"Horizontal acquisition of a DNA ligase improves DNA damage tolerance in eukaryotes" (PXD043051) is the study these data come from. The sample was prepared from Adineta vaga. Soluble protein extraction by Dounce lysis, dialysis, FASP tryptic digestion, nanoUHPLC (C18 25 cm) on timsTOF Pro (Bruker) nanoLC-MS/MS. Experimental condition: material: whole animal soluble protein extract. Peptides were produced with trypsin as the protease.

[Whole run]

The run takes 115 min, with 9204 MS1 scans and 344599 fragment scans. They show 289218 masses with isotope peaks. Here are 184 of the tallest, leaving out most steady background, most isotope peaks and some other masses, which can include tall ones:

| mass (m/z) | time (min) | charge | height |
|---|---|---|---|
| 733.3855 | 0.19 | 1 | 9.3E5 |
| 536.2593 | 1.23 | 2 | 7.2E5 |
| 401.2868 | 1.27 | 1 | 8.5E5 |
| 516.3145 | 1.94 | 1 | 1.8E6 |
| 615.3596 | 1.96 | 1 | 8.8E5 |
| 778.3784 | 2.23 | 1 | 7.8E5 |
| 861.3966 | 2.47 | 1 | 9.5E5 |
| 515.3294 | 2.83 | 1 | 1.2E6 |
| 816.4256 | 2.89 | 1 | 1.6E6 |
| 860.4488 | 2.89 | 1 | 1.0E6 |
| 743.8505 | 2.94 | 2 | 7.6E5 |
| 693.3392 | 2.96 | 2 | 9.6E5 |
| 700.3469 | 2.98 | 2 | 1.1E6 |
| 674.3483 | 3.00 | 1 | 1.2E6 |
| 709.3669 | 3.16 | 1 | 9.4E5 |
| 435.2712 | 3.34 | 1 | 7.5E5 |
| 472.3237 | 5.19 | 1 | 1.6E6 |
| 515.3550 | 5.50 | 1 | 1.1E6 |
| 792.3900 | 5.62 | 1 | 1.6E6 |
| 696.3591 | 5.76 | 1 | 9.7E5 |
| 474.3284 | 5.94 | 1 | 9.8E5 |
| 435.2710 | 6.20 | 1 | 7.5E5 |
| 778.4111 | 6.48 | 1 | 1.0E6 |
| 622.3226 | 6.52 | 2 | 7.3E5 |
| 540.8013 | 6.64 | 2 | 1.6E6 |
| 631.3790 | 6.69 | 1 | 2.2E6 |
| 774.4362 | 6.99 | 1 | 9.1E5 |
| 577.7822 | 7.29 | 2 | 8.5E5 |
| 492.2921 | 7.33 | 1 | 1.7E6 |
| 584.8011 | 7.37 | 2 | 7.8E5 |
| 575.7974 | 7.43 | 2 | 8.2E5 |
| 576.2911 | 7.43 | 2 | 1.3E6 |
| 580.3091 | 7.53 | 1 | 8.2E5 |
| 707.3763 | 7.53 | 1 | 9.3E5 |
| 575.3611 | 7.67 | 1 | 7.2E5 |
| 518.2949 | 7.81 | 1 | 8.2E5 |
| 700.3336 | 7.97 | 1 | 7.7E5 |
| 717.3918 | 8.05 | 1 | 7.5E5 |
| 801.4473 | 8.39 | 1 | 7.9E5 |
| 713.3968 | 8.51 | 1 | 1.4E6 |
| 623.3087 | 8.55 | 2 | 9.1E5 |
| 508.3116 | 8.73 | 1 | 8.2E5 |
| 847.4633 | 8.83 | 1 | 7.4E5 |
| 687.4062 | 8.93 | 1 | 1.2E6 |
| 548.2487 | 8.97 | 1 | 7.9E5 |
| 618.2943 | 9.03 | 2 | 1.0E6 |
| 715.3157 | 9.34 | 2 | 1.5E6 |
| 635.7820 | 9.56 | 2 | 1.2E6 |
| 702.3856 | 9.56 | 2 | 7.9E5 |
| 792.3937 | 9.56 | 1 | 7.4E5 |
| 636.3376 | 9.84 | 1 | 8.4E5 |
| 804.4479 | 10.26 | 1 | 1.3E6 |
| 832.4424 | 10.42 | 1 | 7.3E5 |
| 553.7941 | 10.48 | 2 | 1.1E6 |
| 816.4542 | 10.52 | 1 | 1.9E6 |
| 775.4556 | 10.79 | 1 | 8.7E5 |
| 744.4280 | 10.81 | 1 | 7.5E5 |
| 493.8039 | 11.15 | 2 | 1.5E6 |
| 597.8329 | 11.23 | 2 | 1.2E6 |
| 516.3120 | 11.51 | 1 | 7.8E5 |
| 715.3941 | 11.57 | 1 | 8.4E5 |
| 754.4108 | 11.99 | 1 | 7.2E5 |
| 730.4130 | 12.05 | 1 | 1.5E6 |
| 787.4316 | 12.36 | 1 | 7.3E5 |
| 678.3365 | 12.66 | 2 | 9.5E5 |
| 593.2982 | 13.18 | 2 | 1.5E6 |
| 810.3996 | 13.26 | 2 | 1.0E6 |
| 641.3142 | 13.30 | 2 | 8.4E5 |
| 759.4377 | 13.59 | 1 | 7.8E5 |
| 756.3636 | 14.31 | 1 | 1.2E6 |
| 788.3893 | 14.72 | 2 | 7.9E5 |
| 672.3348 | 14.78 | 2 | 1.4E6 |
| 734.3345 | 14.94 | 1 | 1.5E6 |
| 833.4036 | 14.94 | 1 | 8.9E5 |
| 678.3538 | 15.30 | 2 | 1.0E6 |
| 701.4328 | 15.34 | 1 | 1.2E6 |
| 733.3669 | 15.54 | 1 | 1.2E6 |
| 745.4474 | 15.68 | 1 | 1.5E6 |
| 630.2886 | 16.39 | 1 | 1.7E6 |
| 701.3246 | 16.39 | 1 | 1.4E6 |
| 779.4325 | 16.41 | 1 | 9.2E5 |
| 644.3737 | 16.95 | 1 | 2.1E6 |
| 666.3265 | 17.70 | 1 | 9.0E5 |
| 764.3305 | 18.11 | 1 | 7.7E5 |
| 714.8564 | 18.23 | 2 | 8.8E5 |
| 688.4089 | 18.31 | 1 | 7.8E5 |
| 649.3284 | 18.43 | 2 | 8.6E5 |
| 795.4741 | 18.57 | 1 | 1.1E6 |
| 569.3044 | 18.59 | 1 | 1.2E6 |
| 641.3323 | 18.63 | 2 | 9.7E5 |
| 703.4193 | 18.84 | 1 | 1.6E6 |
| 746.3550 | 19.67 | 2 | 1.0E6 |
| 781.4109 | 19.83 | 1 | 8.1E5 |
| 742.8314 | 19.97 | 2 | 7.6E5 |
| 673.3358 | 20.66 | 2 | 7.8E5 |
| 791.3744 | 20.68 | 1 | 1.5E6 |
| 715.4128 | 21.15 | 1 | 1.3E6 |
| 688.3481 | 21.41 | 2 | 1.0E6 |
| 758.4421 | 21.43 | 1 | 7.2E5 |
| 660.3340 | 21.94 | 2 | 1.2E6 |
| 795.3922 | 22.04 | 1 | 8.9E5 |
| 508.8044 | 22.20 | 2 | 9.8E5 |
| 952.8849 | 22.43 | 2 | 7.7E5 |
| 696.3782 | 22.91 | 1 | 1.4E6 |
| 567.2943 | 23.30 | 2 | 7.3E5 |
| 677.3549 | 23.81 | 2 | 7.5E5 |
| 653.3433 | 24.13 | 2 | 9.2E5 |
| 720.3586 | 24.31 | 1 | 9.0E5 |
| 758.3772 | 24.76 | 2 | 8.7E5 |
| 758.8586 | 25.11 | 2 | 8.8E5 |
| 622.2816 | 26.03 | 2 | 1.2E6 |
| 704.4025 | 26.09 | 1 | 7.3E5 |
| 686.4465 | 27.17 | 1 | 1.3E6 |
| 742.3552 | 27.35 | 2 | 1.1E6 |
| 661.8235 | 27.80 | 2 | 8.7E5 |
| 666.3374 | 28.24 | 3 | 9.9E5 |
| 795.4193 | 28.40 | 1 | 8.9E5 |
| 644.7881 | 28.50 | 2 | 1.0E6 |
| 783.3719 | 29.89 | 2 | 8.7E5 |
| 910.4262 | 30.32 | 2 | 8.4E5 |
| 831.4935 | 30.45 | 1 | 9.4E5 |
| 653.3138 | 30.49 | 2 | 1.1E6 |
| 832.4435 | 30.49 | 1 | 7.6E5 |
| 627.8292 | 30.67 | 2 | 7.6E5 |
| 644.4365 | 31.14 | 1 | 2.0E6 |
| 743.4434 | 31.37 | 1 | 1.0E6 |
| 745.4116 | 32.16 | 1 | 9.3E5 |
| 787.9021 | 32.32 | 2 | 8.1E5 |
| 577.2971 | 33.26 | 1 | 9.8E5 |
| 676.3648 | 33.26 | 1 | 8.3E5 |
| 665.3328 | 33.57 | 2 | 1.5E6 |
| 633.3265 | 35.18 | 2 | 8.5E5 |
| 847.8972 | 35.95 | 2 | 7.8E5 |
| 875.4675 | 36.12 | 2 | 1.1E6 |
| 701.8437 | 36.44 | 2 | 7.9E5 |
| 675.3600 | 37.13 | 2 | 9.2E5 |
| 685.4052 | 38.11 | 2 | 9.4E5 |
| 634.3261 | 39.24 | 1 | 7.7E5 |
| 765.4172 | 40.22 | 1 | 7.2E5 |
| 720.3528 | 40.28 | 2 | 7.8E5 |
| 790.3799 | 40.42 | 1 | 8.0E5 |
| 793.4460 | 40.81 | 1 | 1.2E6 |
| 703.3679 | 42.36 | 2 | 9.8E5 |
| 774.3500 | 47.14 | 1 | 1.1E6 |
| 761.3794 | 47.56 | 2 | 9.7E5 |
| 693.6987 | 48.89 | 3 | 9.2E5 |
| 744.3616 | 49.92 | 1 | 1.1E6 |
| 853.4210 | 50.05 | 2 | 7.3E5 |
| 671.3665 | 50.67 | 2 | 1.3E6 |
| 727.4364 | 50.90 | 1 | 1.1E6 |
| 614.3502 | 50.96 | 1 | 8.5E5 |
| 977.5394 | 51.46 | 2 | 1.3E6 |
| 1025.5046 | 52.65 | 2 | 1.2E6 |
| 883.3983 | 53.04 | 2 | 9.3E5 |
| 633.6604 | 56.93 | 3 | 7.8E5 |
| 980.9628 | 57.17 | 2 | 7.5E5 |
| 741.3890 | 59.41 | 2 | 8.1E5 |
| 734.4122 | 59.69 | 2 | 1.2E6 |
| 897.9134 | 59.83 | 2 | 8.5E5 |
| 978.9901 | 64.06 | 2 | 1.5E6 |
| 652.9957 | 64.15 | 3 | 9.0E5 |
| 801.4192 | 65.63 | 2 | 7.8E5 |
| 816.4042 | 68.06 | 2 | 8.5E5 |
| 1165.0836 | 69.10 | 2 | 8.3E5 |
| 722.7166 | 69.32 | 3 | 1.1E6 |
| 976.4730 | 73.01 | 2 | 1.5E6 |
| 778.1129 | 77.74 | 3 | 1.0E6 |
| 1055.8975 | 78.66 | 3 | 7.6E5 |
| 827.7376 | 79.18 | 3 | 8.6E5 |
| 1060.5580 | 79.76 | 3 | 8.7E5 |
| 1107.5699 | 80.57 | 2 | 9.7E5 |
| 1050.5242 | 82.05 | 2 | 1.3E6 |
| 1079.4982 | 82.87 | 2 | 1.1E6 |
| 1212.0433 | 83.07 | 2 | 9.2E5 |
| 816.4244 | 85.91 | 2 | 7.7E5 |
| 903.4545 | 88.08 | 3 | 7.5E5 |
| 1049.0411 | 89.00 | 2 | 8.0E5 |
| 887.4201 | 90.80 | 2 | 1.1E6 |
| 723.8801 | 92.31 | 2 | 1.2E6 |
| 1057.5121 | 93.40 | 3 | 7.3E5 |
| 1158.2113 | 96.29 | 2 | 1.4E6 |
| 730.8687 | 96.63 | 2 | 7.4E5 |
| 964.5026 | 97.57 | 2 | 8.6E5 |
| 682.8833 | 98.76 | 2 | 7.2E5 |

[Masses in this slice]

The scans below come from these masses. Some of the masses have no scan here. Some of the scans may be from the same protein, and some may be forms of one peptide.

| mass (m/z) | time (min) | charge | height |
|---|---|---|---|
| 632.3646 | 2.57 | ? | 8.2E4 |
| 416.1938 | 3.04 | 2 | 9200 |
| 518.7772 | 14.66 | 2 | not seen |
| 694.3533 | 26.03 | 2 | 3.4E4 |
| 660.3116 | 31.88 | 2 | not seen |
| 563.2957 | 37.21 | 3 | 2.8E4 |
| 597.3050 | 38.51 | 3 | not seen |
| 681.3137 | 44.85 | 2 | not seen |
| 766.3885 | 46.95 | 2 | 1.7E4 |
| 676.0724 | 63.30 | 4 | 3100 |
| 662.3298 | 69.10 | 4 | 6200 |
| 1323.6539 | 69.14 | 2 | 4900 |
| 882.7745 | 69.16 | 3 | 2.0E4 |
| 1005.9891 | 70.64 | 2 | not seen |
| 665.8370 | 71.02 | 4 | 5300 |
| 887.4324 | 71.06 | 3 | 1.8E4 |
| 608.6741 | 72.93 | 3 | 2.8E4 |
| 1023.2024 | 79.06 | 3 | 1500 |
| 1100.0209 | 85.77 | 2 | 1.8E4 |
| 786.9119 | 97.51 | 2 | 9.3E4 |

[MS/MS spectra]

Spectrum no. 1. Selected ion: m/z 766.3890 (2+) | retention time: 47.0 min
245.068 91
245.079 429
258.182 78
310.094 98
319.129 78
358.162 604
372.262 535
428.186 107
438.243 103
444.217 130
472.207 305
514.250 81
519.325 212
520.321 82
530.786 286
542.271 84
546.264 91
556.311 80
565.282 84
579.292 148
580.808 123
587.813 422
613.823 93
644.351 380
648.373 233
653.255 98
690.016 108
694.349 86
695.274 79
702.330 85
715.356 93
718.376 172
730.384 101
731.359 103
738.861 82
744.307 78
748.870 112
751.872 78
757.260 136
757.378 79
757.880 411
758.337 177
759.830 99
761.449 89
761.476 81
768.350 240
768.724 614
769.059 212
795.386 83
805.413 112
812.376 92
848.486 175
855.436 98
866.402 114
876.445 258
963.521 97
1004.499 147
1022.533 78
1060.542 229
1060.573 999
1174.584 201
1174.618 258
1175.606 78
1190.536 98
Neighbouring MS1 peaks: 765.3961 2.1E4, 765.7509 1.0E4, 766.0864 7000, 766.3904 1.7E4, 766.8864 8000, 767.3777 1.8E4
Best hit: DEINPDSLEFPKK
Posterior probability: 0.99
Peaks accounted for: 1060.573 [y9], 358.162 [b3], 372.262 [y3], 245.079 [b2], 587.813 [y10++], 757.880 [precursor-NH3++], 644.351 [y11++], 472.207 [b4], 530.786 [y9++], 1174.618 [y10], 648.373 [y5], 519.325 [y4], 848.486 [y7], 579.292 [y10-NH3++], 866.402 [b8-H2O], 963.521 [y8], 761.449 [y6], 757.378 [precursor-H2O++], 258.182 [y2-NH3]

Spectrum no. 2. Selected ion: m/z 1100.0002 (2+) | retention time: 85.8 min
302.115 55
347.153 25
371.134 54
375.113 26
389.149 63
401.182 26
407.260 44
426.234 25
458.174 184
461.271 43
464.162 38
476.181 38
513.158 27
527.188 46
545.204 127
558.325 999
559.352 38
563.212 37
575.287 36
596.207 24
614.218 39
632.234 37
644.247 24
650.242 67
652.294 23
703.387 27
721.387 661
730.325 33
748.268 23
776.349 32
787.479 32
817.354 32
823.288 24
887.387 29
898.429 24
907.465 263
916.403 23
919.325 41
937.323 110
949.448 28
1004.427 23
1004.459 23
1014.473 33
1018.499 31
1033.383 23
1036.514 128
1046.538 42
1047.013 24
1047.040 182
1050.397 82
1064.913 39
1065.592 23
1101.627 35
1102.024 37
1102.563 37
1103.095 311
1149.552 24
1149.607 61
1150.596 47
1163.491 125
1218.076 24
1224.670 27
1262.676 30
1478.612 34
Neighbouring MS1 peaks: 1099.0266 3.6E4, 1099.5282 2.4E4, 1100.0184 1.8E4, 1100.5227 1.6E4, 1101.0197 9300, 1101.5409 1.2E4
Best hit: M[+15.9949]QSAGSEDDLLEWYPSQVK
Posterior probability: 0.90
Peaks accounted for: 558.325 [y5], 721.387 [y6], 907.465 [y7], 1036.514 [y8], 1163.491 [b11], 937.323 [b9], 1050.397 [b10], 1149.607 [y9], 461.271 [y4], 1478.612 [b13], 1018.499 [y8-H2O], 1262.676 [y10], 703.387 [y6-H2O], 1033.383 [b10-NH3]

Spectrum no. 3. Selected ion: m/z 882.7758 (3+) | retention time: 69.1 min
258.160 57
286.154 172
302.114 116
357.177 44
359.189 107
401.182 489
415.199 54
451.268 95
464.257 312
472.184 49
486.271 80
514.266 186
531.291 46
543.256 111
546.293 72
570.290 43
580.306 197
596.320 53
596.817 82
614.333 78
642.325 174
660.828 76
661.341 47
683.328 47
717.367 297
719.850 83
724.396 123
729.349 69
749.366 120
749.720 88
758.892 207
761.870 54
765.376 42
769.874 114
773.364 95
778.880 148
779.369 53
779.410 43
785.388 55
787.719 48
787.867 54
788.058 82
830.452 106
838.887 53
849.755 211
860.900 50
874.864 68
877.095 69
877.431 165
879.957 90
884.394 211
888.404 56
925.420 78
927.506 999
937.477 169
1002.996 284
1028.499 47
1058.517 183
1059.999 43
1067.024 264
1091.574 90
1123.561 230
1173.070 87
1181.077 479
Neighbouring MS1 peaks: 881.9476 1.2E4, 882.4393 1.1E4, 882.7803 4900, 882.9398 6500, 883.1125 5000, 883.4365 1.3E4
Best hit: VWDLQMDNKPVETYPIHEYLR
Posterior probability: 0.99
Peaks accounted for: 927.506 [y7], 401.182 [b3], 1181.077 [y19++], 464.257 [y7++], 717.367 [y5], 1002.996 [y16++], 1067.024 [y17++], 1123.561 [y18++], 758.892 [y12++], 580.306 [y4], 514.266 [b4], 1058.517 [y17-NH3++], 642.325 [b5], 286.154 [b2], 937.477 [y15++], 877.431 [precursor-NH3+++ isotope], 778.880 [b13++], 302.114 [int WD], 769.874 [b13-H2O++], 543.256 [int WDLQ], 359.189 [y5++], 830.452 [y6], 773.364 [b6], 451.268 [y3], 879.957 [y14++], 788.058 [y19+++ isotope], 486.271 [a4], 614.333 [a5], 660.828 [y10++], 877.095 [precursor-NH3+++], 258.160 [a2], 888.404 [b7], 415.199 [int WDL], 596.320 [y9++], 787.719 [y19+++], 357.177 [int DLQ]

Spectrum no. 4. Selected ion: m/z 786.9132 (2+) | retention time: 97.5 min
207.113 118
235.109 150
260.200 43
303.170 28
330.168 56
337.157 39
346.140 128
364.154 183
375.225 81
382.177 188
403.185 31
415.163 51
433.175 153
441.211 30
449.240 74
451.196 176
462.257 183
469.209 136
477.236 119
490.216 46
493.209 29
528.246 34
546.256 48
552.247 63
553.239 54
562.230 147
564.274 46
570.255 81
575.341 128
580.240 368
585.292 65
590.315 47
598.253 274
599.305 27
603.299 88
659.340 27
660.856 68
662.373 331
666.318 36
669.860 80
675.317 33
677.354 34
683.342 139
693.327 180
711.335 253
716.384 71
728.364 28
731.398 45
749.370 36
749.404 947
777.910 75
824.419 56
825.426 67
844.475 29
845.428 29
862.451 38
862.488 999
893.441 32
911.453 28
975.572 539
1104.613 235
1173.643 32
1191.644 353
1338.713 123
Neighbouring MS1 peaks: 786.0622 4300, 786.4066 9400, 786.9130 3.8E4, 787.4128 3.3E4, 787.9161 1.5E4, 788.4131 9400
Best hit: SFFSEIISSISDIK
Posterior probability: 0.99
Peaks accounted for: 862.488 [y8], 749.404 [y7], 975.572 [y9], 580.240 [b5-H2O], 1191.644 [y11], 662.373 [y6], 598.253 [b5], 711.335 [b6], 1104.613 [y10], 382.177 [b3], 462.257 [y4], 693.327 [b6-H2O], 451.196 [b4-H2O], 235.109 [b2], 683.342 [a6], 469.209 [b4], 575.341 [y5], 1338.713 [y12], 477.236 [int FSEI], 207.113 [a2], 375.225 [y3], 570.255 [a5], 669.860 [y12++], 777.910 [precursor-H2O++], 660.856 [y12-H2O++], 330.168 [int SEI], 824.419 [b7], 731.398 [y7-H2O], 260.200 [y2], 893.441 [b8-H2O], 1173.643 [y11-H2O], 403.185 [int SISD], 441.211 [a4], 844.475 [y8-H2O], 911.453 [b8]

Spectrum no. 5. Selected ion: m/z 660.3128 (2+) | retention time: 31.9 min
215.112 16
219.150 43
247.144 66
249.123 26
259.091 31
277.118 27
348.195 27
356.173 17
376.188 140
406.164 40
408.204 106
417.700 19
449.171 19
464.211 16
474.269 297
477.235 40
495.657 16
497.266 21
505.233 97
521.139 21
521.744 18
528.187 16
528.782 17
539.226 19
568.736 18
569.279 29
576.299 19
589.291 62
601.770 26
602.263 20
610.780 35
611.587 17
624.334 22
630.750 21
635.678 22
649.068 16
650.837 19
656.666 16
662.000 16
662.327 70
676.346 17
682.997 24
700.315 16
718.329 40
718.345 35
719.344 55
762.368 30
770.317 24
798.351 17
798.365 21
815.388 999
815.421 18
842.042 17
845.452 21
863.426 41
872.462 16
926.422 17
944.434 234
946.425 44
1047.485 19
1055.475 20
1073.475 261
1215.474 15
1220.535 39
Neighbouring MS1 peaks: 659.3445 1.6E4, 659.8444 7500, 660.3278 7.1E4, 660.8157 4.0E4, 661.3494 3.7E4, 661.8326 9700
Best hit: VFEEPEDPTTR
Posterior probability: 0.99
Peaks accounted for: 815.388 [y7], 474.269 [y4], 1073.475 [y9], 944.434 [y8], 376.188 [b3], 408.204 [y7++], 505.233 [b4], 247.144 [b2], 589.291 [y5], 219.150 [a2], 406.164 [int FEE], 718.329 [y6], 477.235 [a4], 1220.535 [y10], 610.780 [y10++], 259.091 [int EE], 277.118 [int FE], 348.195 [a3], 601.770 [y10-H2O++], 249.123 [int FE-CO], 798.365 [y7-NH3], 602.263 [y10-NH3++], 1055.475 [y9-H2O], 926.422 [y8-H2O], 464.211 [y8-NH3++], 700.315 [y6-H2O]

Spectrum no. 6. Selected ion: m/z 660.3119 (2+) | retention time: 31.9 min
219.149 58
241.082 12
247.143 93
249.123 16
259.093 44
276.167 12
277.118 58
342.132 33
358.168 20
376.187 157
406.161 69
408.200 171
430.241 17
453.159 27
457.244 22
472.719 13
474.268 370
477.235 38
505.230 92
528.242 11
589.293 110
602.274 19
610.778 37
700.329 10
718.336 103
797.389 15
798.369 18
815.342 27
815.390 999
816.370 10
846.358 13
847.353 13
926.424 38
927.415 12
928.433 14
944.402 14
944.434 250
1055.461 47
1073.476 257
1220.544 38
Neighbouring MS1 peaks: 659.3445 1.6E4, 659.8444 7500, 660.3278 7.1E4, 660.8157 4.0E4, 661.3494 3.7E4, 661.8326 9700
The same precursor as scan 5 and at about the same time. Recurring here: scan 5's y5, y6, y7, y7++, y8, y9, y10 and y10++.
Best hit: VFEEPEDPTTR
Posterior probability: 0.99
Peaks accounted for: 815.390 [y7], 474.268 [y4], 1073.476 [y9], 944.434 [y8], 408.200 [y7++], 376.187 [b3], 589.293 [y5], 718.336 [y6], 247.143 [b2], 505.230 [b4], 406.161 [int FEE], 219.149 [a2], 277.118 [int FE], 1055.461 [y9-H2O], 259.093 [int EE], 1220.544 [y10], 477.235 [a4], 926.424 [y8-H2O], 610.778 [y10++], 342.132 [int PED], 457.244 [y4-NH3], 798.369 [y7-NH3], 249.123 [int FE-CO], 797.389 [y7-H2O], 846.358 [b7], 472.719 [y8++], 927.415 [y8-NH3], 276.167 [y2], 241.082 [int EE-H2O], 528.242 [y9-H2O++], 700.329 [y6-H2O]

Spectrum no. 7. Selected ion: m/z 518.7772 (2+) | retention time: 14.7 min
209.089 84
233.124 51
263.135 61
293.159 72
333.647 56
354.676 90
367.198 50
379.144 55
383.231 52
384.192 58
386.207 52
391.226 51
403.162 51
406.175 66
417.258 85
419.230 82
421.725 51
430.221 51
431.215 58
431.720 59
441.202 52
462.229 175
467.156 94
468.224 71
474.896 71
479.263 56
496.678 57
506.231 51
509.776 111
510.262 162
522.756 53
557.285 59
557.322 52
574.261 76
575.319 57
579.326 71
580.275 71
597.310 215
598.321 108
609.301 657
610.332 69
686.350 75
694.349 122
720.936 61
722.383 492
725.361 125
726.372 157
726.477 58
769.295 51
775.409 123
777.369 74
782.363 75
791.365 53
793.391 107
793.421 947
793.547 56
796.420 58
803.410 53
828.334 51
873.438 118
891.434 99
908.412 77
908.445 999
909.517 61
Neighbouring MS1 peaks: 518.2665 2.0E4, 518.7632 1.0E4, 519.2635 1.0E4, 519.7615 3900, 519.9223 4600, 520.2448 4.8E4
Best hit: KDAIFEASR
Posterior probability: 0.99
Peaks accounted for: 908.445 [y8], 793.421 [y7], 609.301 [y5], 722.383 [y6], 462.229 [y4], 510.262 [precursor-NH3++], 775.409 [b7], 509.776 [precursor-H2O++], 686.350 [b6-H2O], 431.720 [b8++], 575.319 [b5]

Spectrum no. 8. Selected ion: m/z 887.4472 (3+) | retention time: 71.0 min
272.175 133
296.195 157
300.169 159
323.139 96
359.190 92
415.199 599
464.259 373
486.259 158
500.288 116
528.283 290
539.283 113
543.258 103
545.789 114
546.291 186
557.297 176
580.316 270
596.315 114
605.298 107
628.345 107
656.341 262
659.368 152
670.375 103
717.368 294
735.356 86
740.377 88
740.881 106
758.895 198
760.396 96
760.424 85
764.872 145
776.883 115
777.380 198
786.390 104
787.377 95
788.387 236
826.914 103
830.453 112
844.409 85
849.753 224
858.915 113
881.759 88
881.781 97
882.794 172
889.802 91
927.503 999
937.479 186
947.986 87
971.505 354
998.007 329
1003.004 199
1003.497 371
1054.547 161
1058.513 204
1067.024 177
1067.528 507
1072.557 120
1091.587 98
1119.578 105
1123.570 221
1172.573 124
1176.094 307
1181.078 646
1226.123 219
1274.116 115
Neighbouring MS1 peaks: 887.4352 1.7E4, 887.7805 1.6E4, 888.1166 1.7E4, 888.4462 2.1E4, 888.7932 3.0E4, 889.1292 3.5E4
Best hit: IWDLQMDNKPVETYPIHEYLR
Posterior probability: 0.99
Peaks accounted for: 927.503 [y7], 1181.078 [y19++], 415.199 [b3], 464.259 [y7++], 1003.497 [y16++ isotope], 717.368 [y5], 528.283 [b4], 580.316 [y4], 656.341 [b5], 849.753 [y20+++], 1123.570 [y18++], 1058.513 [y17-NH3++], 1003.004 [y16++], 777.380 [b13-NH3++], 758.895 [y12++], 937.479 [y15++], 1067.024 [y17++], 300.169 [b2], 272.175 [a2], 1172.573 [y19-NH3++], 1072.557 [y8-H2O], 500.288 [a4], 776.883 [b13-H2O++], 1274.116 [y20++], 545.789 [y8++], 596.315 [y9++], 858.915 [b14-NH3++], 830.453 [y6], 628.345 [a5], 543.258 [int WDLQ], 787.377 [b6], 359.190 [y5++], 881.759 [precursor-NH3+++], 735.356 [b12++]

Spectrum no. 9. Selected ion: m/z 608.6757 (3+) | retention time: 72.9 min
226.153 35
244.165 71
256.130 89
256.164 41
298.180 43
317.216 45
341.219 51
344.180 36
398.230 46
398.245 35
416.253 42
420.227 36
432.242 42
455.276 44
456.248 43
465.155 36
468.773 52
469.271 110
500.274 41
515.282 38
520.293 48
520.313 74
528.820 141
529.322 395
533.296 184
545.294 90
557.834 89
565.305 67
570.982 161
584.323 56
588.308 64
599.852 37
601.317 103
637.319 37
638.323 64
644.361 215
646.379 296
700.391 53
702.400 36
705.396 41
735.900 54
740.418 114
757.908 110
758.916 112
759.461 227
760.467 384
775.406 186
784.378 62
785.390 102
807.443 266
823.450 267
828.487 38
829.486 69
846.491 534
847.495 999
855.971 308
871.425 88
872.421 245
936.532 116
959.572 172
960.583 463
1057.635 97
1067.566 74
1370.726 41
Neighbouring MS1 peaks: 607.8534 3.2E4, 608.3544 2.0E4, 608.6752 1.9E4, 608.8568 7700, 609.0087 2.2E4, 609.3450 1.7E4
Best hit: IPVIRPMELMVEATPK
Posterior probability: 0.99
Peaks accounted for: 855.971 [y15++], 807.443 [y14++], 644.361 [y6], 775.406 [y7], 570.982 [y15+++], 936.532 [b8], 740.418 [b13++], 757.908 [y13++], 545.294 [y5], 244.165 [y2], 468.773 [b8++], 416.253 [y4], 398.245 [y4-H2O], 226.153 [y2-H2O]
Looks chimeric with: TGPLSLLTDAVK, 2+, precursor 607.85. Ions: 256.130 [b3], 456.248 [b5], 533.296 [y5], 646.379 [y6], 759.461 [y7], 846.491 [y8], 959.572 [y9]

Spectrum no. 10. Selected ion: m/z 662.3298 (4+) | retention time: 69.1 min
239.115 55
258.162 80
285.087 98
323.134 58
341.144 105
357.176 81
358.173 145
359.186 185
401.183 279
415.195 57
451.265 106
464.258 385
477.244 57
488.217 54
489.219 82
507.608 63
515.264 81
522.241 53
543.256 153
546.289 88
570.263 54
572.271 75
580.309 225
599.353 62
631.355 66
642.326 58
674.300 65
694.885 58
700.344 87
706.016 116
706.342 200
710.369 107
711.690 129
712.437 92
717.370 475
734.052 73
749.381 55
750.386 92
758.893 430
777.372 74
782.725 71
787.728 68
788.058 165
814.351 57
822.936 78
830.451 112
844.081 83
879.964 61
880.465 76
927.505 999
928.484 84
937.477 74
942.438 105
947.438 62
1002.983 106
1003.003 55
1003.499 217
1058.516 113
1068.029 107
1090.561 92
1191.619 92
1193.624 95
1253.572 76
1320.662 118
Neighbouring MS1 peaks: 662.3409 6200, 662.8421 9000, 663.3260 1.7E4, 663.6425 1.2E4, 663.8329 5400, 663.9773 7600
Same neutral mass as scan 3, at another charge and at about the same time. The peaks in common include that scan's y6, y7, y7++, y12++, y14++, y15++, y16++ and y19+++.
Best hit: VWDLQMDNKPVETYPIHEYLR
Posterior probability: 0.99
Peaks accounted for: 927.505 [y7], 717.370 [y5], 758.893 [y12++], 464.258 [y7++], 401.183 [b3], 580.309 [y4], 359.186 [y5++], 788.058 [y19+++ isotope], 543.256 [int WDLQ], 358.173 [int DNK], 711.690 [y17+++], 1320.662 [y10], 1058.516 [y17-NH3++], 830.451 [y6], 710.369 [y11++], 451.265 [y3], 1191.619 [y9], 750.386 [y12-NH3++], 1090.561 [y8], 700.344 [y5-NH3], 928.484 [y15-H2O++], 357.176 [int DLQ], 258.162 [a2], 822.936 [y13++], 880.465 [y14++ isotope], 937.477 [y15++], 787.728 [y19+++], 879.964 [y14++], 642.326 [b5], 415.195 [int WDL], 477.244 [int PIHE], 1003.003 [y16++], 749.381 [y18+++], 488.217 [int DLQM]

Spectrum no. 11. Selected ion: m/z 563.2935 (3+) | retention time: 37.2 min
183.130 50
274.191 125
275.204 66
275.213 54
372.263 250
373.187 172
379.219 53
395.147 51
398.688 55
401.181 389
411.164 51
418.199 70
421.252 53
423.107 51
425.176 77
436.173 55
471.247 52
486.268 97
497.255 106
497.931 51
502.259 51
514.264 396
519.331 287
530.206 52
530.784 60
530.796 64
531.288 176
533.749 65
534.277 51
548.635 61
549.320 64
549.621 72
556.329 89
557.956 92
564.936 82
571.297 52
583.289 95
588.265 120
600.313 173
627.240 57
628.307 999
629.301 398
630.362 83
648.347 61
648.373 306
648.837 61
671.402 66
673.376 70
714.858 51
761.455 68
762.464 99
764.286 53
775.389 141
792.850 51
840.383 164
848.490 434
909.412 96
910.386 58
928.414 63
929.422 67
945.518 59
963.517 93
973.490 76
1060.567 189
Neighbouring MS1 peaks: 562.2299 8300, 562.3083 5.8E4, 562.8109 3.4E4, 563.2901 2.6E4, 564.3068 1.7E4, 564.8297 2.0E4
Compared with scan 1, this peptide measures about 156.10 Da heavier. Shared peaks include scan 1's y3, y4, y5, y6, y7, y8, y9 and y9++. Moved by the same mass: that scan's b2 to 401.181 (b3 here), b3 to 514.264 (b4 here), b4 to 628.307 (b5 here).
Best hit: RDEINPDSLEFPKK
Posterior probability: 0.99
Peaks accounted for: 628.307 [b5], 848.490 [y7], 514.264 [b4], 401.181 [b3], 648.373 [y5], 519.331 [y4], 372.263 [y3], 1060.567 [y9], 600.313 [a5], 373.187 [a3], 840.383 [b7], 486.268 [a4], 909.412 [b8-H2O], 963.517 [y8], 630.362 [y5-H2O], 761.455 [y6], 275.204 [y2], 530.784 [y9++], 945.518 [y8-H2O], 910.386 [b8-NH3]

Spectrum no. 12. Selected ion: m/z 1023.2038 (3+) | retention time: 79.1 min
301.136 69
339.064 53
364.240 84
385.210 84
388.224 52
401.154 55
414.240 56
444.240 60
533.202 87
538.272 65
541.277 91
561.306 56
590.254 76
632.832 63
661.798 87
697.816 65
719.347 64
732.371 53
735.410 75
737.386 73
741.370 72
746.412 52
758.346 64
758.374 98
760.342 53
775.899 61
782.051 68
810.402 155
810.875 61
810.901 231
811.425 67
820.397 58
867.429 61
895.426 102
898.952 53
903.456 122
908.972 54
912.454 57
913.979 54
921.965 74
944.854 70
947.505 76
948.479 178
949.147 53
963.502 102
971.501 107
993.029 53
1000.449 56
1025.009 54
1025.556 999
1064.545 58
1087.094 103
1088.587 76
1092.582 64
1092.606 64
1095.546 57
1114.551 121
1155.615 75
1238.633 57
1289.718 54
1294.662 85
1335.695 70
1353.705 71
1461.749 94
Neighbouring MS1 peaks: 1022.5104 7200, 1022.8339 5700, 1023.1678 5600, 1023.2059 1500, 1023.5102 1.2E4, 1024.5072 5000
Best hit: ILHC[+57.0215]AYHPTDNIIAIATAHNLFTYVAK
Posterior probability: 0.90
Peaks accounted for: 810.901 [b14++ isotope], 810.402 [b14++], 1087.094 [y20++], 895.426 [b7], 758.374 [b6], 661.798 [b11++], 1294.662 [b23++], 364.240 [b3], 1155.615 [y21++], 1335.695 [y12], 538.272 [y9-NH3++], 1092.582 [y9], 632.832 [y11++], 867.429 [a7]

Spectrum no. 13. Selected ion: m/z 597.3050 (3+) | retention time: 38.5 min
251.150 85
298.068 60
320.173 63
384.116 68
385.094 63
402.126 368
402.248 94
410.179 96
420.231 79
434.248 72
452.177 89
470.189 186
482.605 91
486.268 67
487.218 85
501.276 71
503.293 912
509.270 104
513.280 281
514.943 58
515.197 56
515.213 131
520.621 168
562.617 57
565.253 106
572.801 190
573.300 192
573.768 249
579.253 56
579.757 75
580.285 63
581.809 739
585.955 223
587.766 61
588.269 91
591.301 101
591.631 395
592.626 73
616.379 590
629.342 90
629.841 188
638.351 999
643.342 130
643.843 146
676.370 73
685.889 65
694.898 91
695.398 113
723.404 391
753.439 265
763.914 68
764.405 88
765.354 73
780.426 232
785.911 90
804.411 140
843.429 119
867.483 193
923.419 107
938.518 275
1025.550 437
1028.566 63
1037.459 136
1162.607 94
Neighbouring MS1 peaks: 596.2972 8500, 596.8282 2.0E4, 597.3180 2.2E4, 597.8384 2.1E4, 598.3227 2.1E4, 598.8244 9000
Best hit: no reliable match

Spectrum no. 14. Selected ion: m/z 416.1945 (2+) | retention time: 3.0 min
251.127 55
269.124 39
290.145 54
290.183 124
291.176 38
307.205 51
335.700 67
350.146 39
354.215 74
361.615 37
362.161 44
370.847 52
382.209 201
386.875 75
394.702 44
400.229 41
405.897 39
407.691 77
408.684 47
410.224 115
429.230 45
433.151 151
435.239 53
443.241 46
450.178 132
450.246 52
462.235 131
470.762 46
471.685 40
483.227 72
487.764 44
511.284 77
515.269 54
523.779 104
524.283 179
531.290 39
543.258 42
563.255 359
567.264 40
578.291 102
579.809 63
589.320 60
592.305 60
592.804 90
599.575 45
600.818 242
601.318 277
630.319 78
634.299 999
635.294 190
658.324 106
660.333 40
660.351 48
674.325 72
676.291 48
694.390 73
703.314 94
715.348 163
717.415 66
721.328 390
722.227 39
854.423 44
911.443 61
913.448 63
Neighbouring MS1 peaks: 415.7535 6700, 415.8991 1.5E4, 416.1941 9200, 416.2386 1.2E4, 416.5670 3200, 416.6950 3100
Best hit: QS[-18.0106]ALC[+57.0215]DR
Posterior probability: 0.50
Competing matches: anything else - 0.50
Peaks accounted for: 634.299 [y5], 563.255 [y4], 382.209 [b4], 433.151 [y3-NH3], 450.178 [y3], 703.314 [y6], 354.215 [a4], 290.145 [y2], 269.124 [b3]

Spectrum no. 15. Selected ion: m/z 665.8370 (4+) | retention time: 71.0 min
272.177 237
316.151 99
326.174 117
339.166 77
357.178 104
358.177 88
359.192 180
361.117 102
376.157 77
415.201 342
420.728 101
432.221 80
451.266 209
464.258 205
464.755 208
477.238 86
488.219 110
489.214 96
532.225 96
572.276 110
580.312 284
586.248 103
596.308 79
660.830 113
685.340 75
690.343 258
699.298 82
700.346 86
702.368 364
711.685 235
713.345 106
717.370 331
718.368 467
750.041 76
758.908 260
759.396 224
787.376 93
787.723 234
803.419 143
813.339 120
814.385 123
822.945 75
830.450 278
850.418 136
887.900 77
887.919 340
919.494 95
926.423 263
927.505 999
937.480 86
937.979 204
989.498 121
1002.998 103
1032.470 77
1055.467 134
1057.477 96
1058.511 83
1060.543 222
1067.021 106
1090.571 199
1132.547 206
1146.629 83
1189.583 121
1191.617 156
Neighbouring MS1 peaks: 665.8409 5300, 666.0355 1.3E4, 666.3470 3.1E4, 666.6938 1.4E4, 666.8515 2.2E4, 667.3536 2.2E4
Same neutral mass as scan 8, at another charge and at about the same time. Shared peaks include scan 8's y6, y7, y7++, y9++, y12++, y15++, y16++ and y17++.
Best hit: IWDLQMDNKPVETYPIHEYLR
Posterior probability: 0.99
Peaks accounted for: 927.505 [y7], 415.201 [b3], 717.370 [y5], 580.312 [y4], 830.450 [y6], 758.908 [y12++], 272.177 [a2], 711.685 [y17+++], 787.723 [y19+++], 451.266 [y3], 464.755 [y7++ isotope], 464.258 [y7++], 1090.571 [y8], 359.192 [y5++], 1191.617 [y9], 326.174 [int PVE], 660.830 [y10++], 488.219 [int DLQM], 1067.021 [y17++], 357.178 [int DLQ], 1002.998 [y16++], 361.117 [int MDN], 489.214 [int MDNK], 787.376 [b6], 700.346 [y5-NH3], 937.480 [y15++], 1058.511 [y17-NH3++], 596.308 [y9++], 822.945 [y13++]
Looks chimeric with: SLDESVPWFPR, 2+, precursor 666.83. Ions: 316.151 [b3], 532.225 [b5], 702.368 [y5], 1132.547 [y9]

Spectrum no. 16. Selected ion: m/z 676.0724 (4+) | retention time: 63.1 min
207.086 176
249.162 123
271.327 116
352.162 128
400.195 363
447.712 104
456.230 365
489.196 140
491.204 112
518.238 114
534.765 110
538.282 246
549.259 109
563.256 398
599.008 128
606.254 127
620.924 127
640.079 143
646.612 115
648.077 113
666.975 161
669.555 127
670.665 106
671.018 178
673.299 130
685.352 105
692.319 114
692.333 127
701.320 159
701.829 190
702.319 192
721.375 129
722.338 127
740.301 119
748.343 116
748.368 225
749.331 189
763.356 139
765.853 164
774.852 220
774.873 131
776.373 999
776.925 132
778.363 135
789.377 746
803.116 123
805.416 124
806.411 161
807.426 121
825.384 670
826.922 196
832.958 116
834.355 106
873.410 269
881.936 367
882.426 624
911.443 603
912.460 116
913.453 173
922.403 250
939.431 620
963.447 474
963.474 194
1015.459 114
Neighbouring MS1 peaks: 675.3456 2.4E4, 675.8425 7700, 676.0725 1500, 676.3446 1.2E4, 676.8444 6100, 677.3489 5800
Best hit: RNEYNVYITFHSHEPEFDYLK
Posterior probability: 0.99
Peaks accounted for: 776.373 [b6], 825.384 [y13++], 939.431 [b7], 911.443 [y7], 963.447 [y15++], 563.256 [b4], 881.936 [y14++], 456.230 [y7++], 400.195 [b3], 873.410 [y14-NH3++], 922.403 [b7-NH3], 538.282 [y4], 748.368 [a6], 774.852 [y12++], 765.853 [y12-H2O++], 701.320 [y11++], 489.196 [int PEFD], 692.319 [y11-H2O++], 685.352 [y5], 447.712 [y7-NH3++]

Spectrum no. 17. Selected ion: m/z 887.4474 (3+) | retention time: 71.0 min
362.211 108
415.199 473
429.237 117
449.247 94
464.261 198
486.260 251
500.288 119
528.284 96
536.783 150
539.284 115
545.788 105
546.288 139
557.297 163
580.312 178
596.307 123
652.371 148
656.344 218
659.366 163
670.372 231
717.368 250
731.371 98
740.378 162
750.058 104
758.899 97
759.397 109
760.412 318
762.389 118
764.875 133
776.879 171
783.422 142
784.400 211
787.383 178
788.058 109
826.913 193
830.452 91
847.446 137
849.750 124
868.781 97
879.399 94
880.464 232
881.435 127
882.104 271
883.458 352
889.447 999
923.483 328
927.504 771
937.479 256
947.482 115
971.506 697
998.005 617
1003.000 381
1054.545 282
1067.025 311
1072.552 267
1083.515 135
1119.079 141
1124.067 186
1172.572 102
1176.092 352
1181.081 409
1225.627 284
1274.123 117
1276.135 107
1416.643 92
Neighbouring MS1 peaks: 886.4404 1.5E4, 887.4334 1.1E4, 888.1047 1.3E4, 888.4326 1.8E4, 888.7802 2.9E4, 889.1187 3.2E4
The same precursor as scan 8 and at about the same time. The peaks in common include that scan's y9++, y12++, y15++, y16++, y17++, y19++, y20++ and y20+++.
Best hit: IWDLQMDNKPVETYPIHEYLR
Posterior probability: 0.99
Peaks accounted for: 927.504 [y7], 415.199 [b3], 1181.081 [y19++], 1003.000 [y16++], 1067.025 [y17++], 1072.552 [y8-H2O], 937.479 [y15++], 717.368 [y5], 656.344 [b5], 464.261 [y7++], 580.312 [y4], 787.383 [b6], 776.879 [b13-H2O++], 536.783 [y8-H2O++], 546.288 [y8++ isotope], 881.435 [precursor-H2O+++], 849.750 [y20+++], 596.307 [y9++], 500.288 [a4], 1274.123 [y20++], 759.397 [y12++ isotope], 545.788 [y8++], 1172.572 [y19-NH3++], 758.899 [y12++], 528.284 [b4], 830.452 [y6]

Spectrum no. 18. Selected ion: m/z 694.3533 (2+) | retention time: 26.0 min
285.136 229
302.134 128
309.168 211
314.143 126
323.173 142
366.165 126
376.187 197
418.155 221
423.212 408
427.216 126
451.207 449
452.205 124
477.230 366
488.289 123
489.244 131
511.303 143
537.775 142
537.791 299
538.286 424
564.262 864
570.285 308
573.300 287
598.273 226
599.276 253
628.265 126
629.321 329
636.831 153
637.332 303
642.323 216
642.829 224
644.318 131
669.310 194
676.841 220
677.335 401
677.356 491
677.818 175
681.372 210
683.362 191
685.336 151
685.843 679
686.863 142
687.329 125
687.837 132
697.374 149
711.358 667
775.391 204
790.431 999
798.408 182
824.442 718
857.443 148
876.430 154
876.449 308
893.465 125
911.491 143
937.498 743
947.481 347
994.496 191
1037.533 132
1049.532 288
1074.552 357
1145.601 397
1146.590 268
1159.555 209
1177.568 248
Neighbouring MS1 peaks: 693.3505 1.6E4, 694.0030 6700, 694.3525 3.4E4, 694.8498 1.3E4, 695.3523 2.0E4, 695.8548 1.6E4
Best hit: [+57.0215]-NAAHFLLSTNDK
Posterior probability: 0.55
Competing matches: anything else - 0.45
Peaks accounted for: 790.431 [y7], 564.262 [y5], 937.498 [y8], 824.442 [b7], 685.843 [precursor-NH3++], 711.358 [b6], 677.356 [y6], 451.207 [b4], 423.212 [a4], 1145.601 [y10], 477.230 [y4], 1074.552 [y9], 573.300 [y10++], 285.136 [int HF], 598.273 [b5], 418.155 [int STND], 376.187 [y3], 994.496 [b9-H2O], 683.362 [a6], 685.336 [precursor-H2O++], 511.303 [int HFLL], 911.491 [b8], 537.775 [y9++], 314.143 [b3], 893.465 [b8-H2O]

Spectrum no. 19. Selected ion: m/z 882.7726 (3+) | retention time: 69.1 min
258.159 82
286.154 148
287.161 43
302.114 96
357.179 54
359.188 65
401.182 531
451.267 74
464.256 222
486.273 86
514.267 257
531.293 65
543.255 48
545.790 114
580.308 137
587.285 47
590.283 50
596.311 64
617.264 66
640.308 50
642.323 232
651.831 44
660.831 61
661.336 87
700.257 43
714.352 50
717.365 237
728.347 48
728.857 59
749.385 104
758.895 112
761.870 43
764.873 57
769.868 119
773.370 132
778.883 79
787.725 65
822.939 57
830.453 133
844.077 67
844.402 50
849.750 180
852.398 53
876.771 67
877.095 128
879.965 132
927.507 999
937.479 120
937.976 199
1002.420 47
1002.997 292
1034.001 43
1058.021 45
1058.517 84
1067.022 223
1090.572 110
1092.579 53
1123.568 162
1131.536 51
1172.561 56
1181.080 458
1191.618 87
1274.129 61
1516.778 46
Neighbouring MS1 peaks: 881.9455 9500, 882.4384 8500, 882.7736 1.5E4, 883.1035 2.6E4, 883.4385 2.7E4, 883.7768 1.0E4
Same neutral mass as scan 10, in a different charge state and at about the same time. Recurring here: scan 10's y9, y12++, y13++, y14++, y15++, y16++, y18+++ and y19+++.
Best hit: VWDLQMDNKPVETYPIHEYLR
Posterior probability: 0.99
Peaks accounted for: 927.507 [y7], 401.182 [b3], 1181.080 [y19++], 1002.997 [y16++], 514.267 [b4], 717.365 [y5], 642.323 [b5], 1067.022 [y17++], 464.256 [y7++], 937.976 [y15++ isotope], 849.750 [y20+++], 1123.568 [y18++], 286.154 [b2], 580.308 [y4], 830.453 [y6], 773.370 [b6], 879.965 [y14++], 877.095 [precursor-NH3+++], 937.479 [y15++], 769.868 [b13-H2O++], 545.790 [y8++], 758.895 [y12++], 1090.572 [y8], 749.385 [y18+++], 302.114 [int WD], 1191.618 [y9], 661.336 [y10++ isotope], 486.273 [a4], 1058.517 [y17-NH3++], 258.159 [a2], 778.883 [b13++], 451.267 [y3], 876.771 [precursor-H2O+++], 359.188 [y5++], 787.725 [y19+++], 596.311 [y9++], 1274.129 [y20++], 660.831 [y10++], 822.939 [y13++], 1172.561 [y19-NH3++], 357.179 [int DLQ], 590.283 [int PVETY], 640.308 [int PIHEY], 543.255 [int WDLQ], 728.347 [b12++], 1002.420 [b8], 1516.778 [y12], 1058.021 [y17-H2O++], 651.831 [y10-H2O++], 1034.001 [b17++]

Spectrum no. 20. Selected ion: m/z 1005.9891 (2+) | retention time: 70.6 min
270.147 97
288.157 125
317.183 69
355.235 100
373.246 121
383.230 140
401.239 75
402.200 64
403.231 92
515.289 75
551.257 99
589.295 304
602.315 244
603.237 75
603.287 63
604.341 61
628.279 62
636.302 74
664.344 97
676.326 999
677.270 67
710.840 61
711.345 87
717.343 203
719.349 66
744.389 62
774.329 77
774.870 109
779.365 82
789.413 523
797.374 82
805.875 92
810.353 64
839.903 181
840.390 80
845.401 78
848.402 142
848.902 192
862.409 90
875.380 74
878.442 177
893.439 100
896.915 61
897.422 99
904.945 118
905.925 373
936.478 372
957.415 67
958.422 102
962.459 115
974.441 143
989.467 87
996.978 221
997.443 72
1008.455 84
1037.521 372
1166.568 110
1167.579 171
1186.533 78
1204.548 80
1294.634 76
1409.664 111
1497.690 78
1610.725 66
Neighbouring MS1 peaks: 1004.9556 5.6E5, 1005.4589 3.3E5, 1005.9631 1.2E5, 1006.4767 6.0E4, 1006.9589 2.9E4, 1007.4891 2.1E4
Best hit: SISLNSDQETFLSADDLR
Posterior probability: 0.99
Peaks accounted for: 676.326 [y6], 789.413 [y7], 905.925 [y16++], 1037.521 [y9], 936.478 [y8], 589.295 [y5], 602.315 [b6], 996.978 [precursor-H2O++], 717.343 [b7], 974.441 [b9], 383.230 [b4-H2O], 288.157 [b3], 373.246 [a4], 962.459 [y17++], 1409.664 [y12], 1166.568 [y10], 897.422 [y16-NH3++], 270.147 [b3-H2O], 805.875 [y14++], 403.231 [y3], 862.409 [y15++], 1204.548 [b11-H2O], 845.401 [b8], 1294.634 [y11], 401.239 [b4], 515.289 [b5], 957.415 [b9-NH3], 1610.725 [y14], 402.200 [int SLNS], 896.915 [y16-H2O++]

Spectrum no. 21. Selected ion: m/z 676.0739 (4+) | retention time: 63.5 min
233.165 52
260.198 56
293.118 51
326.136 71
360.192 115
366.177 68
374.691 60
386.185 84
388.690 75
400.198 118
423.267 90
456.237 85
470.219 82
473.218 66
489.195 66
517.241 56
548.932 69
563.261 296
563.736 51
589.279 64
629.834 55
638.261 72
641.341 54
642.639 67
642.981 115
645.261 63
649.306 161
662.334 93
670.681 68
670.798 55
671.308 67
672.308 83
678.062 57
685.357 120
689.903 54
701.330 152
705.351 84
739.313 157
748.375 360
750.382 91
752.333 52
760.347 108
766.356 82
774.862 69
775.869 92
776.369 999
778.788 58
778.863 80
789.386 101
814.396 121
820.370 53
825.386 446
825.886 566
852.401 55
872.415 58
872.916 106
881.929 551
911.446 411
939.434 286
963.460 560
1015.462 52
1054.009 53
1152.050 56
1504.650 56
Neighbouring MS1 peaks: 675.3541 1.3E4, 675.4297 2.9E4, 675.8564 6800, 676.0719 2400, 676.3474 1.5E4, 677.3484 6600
Same precursor as scan 16 and at about the same time. Shared peaks include that scan's y5, y7, y7++, y11++, y12++, y13++, y14++ and y15++.
Best hit: RNEYNVYITFHSHEPEFDYLK
Posterior probability: 0.99
Peaks accounted for: 776.369 [b6], 825.886 [y13++ isotope], 963.460 [y15++], 881.929 [y14++], 825.386 [y13++], 911.446 [y7], 748.375 [a6], 563.261 [b4], 939.434 [b7], 701.330 [y11++], 814.396 [y6], 685.357 [y5], 400.198 [b3], 760.347 [b18+++], 872.916 [y14-H2O++], 423.267 [y3], 456.237 [y7++], 386.185 [int TFH], 470.219 [b7++], 766.356 [y12-NH3++], 388.690 [b6++], 774.862 [y12++], 642.639 [y15+++], 473.218 [int TFHS], 589.279 [y9++], 260.198 [y2], 852.401 [b20+++]

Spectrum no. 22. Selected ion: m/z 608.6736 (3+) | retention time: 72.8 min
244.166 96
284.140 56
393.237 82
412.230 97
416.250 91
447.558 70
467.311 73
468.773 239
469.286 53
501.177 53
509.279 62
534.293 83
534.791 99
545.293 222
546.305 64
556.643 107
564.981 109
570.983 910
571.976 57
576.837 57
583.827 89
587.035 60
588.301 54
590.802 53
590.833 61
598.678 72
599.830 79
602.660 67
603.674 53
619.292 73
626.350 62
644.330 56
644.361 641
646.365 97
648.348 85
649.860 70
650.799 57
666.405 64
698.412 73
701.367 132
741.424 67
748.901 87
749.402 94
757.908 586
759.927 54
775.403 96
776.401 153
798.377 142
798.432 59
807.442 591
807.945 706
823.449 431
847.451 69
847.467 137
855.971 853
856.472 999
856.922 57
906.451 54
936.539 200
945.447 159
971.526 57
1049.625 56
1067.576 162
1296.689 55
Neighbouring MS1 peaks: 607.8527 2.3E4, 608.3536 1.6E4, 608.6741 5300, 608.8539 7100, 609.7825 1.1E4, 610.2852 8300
The same precursor as scan 9 and at about the same time. Recurring here: that scan's y4, y5, y6, y7, y13++, y14++, y15++ and y15+++.
Best hit: IPVIRPMELMVEATPK
Posterior probability: 0.99
Peaks accounted for: 856.472 [y15++ isotope], 570.983 [y15+++], 855.971 [y15++], 807.945 [y14++ isotope], 644.361 [y6], 807.442 [y14++], 757.908 [y13++], 468.773 [b8++], 545.293 [y5], 936.539 [b8], 701.367 [y12++], 244.166 [y2], 775.403 [y7], 749.402 [y13-NH3++], 416.250 [y4], 748.901 [y13-H2O++], 847.451 [y15-NH3++], 626.350 [y6-H2O], 590.833 [b10++], 798.432 [y14-H2O++], 1049.625 [b9]

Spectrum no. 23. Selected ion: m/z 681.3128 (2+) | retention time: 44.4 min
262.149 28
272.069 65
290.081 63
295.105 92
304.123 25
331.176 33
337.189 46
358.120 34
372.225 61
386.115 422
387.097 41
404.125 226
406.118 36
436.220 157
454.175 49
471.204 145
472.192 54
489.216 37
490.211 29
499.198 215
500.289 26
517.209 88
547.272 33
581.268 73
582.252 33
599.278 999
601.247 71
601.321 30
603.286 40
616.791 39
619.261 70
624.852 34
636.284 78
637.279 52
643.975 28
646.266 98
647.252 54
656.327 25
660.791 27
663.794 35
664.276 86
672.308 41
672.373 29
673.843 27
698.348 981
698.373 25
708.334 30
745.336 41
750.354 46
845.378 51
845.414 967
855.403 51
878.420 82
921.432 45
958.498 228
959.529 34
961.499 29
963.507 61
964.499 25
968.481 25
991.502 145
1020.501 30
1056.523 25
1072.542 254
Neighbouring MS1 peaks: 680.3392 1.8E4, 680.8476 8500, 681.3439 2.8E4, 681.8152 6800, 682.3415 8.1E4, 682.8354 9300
Best hit: EC[+57.0215]NLFVYSSSR
Posterior probability: 0.65
Competing matches: EC[+57.0215]NIFVYSSSR - 0.35
Fragments explained for the first candidate: 599.278 [y5], 698.348 [y6], 845.414 [y7], 386.115 [b3-H2O], 1072.542 [y9], 958.498 [y8], 404.125 [b3], 499.198 [b4-H2O], 436.220 [y4], 646.266 [b5-H2O], 517.209 [b4], 664.276 [b5], 636.284 [a5], 581.268 [y5-H2O], 272.069 [b2-H2O], 290.081 [b2], 647.252 [b5-NH3], 387.097 [b3-NH3], 745.336 [b6-H2O], 672.308 [precursor-H2O++], 616.791 [y10++], 489.216 [a4], 582.252 [y5-NH3], 331.176 [y3-H2O], 262.149 [y2]

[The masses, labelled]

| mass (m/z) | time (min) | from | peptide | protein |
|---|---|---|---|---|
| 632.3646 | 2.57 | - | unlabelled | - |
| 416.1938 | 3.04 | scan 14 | QS[-18.0106]ALC[+57.0215]DR (only a guess) | Serine/threonine-protein phosphatase 2A 55 kDa regulatory subunit B (A0A814LYB3), if the peptide is right |
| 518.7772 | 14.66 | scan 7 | KDAIFEASR | a variant or close relative of Serine/threonine-protein phosphatase 2A 55 kDa regulatory subunit B (A0A814LYB3) |
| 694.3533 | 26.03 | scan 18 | [+57.0215]-NAAHFLLSTNDK (uncertain) | Serine/threonine-protein phosphatase 2A 55 kDa regulatory subunit B (A0A814LYB3), if the peptide is right |
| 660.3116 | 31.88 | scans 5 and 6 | VFEEPEDPTTR | Serine/threonine-protein phosphatase 2A 55 kDa regulatory subunit B (A0A814LYB3) |
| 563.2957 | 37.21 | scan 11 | RDEINPDSLEFPKK | a variant or close relative of Serine/threonine-protein phosphatase 2A 55 kDa regulatory subunit B (A0A814LYB3) |
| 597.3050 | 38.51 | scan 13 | unlabelled | - |
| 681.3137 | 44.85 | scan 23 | EC[+57.0215]NLFVYSSSR (I or L uncertain) | Serine/threonine-protein phosphatase 2A 55 kDa regulatory subunit B (A0A814LYB3) |
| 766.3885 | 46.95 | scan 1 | DEINPDSLEFPKK | a variant or close relative of Serine/threonine-protein phosphatase 2A 55 kDa regulatory subunit B (A0A814LYB3) |
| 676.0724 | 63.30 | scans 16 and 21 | RNEYNVYITFHSHEPEFDYLK | a variant or close relative of Serine/threonine-protein phosphatase 2A 55 kDa regulatory subunit B (A0A814LYB3) |
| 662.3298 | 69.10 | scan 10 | VWDLQMDNKPVETYPIHEYLR | Serine/threonine-protein phosphatase 2A 55 kDa regulatory subunit B (A0A814LYB3) |
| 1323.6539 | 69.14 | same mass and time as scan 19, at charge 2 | VWDLQMDNKPVETYPIHEYLR | Serine/threonine-protein phosphatase 2A 55 kDa regulatory subunit B (A0A814LYB3) |
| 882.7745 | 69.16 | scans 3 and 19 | VWDLQMDNKPVETYPIHEYLR | Serine/threonine-protein phosphatase 2A 55 kDa regulatory subunit B (A0A814LYB3) |
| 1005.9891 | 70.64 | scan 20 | SISLNSDQETFLSADDLR | Serine/threonine-protein phosphatase 2A 55 kDa regulatory subunit B (A0A814LYB3) |
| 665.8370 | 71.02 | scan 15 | IWDLQMDNKPVETYPIHEYLR | a variant or close relative of Serine/threonine-protein phosphatase 2A 55 kDa regulatory subunit B (A0A814LYB3) |
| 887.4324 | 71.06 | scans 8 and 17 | IWDLQMDNKPVETYPIHEYLR | a variant or close relative of Serine/threonine-protein phosphatase 2A 55 kDa regulatory subunit B (A0A814LYB3) |
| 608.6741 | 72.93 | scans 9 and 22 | IPVIRPMELMVEATPK | Serine/threonine-protein phosphatase 2A 55 kDa regulatory subunit B (A0A814LYB3) |
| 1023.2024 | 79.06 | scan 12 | ILHC[+57.0215]AYHPTDNIIAIATAHNLFTYVAK | a variant or close relative of Serine/threonine-protein phosphatase 2A 55 kDa regulatory subunit B (A0A814LYB3) |
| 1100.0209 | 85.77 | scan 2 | M[+15.9949]QSAGSEDDLLEWYPSQVK | a variant or close relative of Serine/threonine-protein phosphatase 2A 55 kDa regulatory subunit B (A0A814LYB3) |
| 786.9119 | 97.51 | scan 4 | SFFSEIISSISDIK | Serine/threonine-protein phosphatase 2A 55 kDa regulatory subunit B (A0A814LYB3) |

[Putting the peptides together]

- Scans 1, 2, 3, 4, 5, 6, 7, 8, 9, 10, 11, 12, 15, 16, 17, 19, 20, 21, 22 and 23: 13 peptides of Serine/threonine-protein phosphatase 2A 55 kDa regulatory subunit B (IZO911_LOCUS18781, A0A814LYB3, Adineta steineri) or of its close relatives. Scans 14 and 18 may belong here too.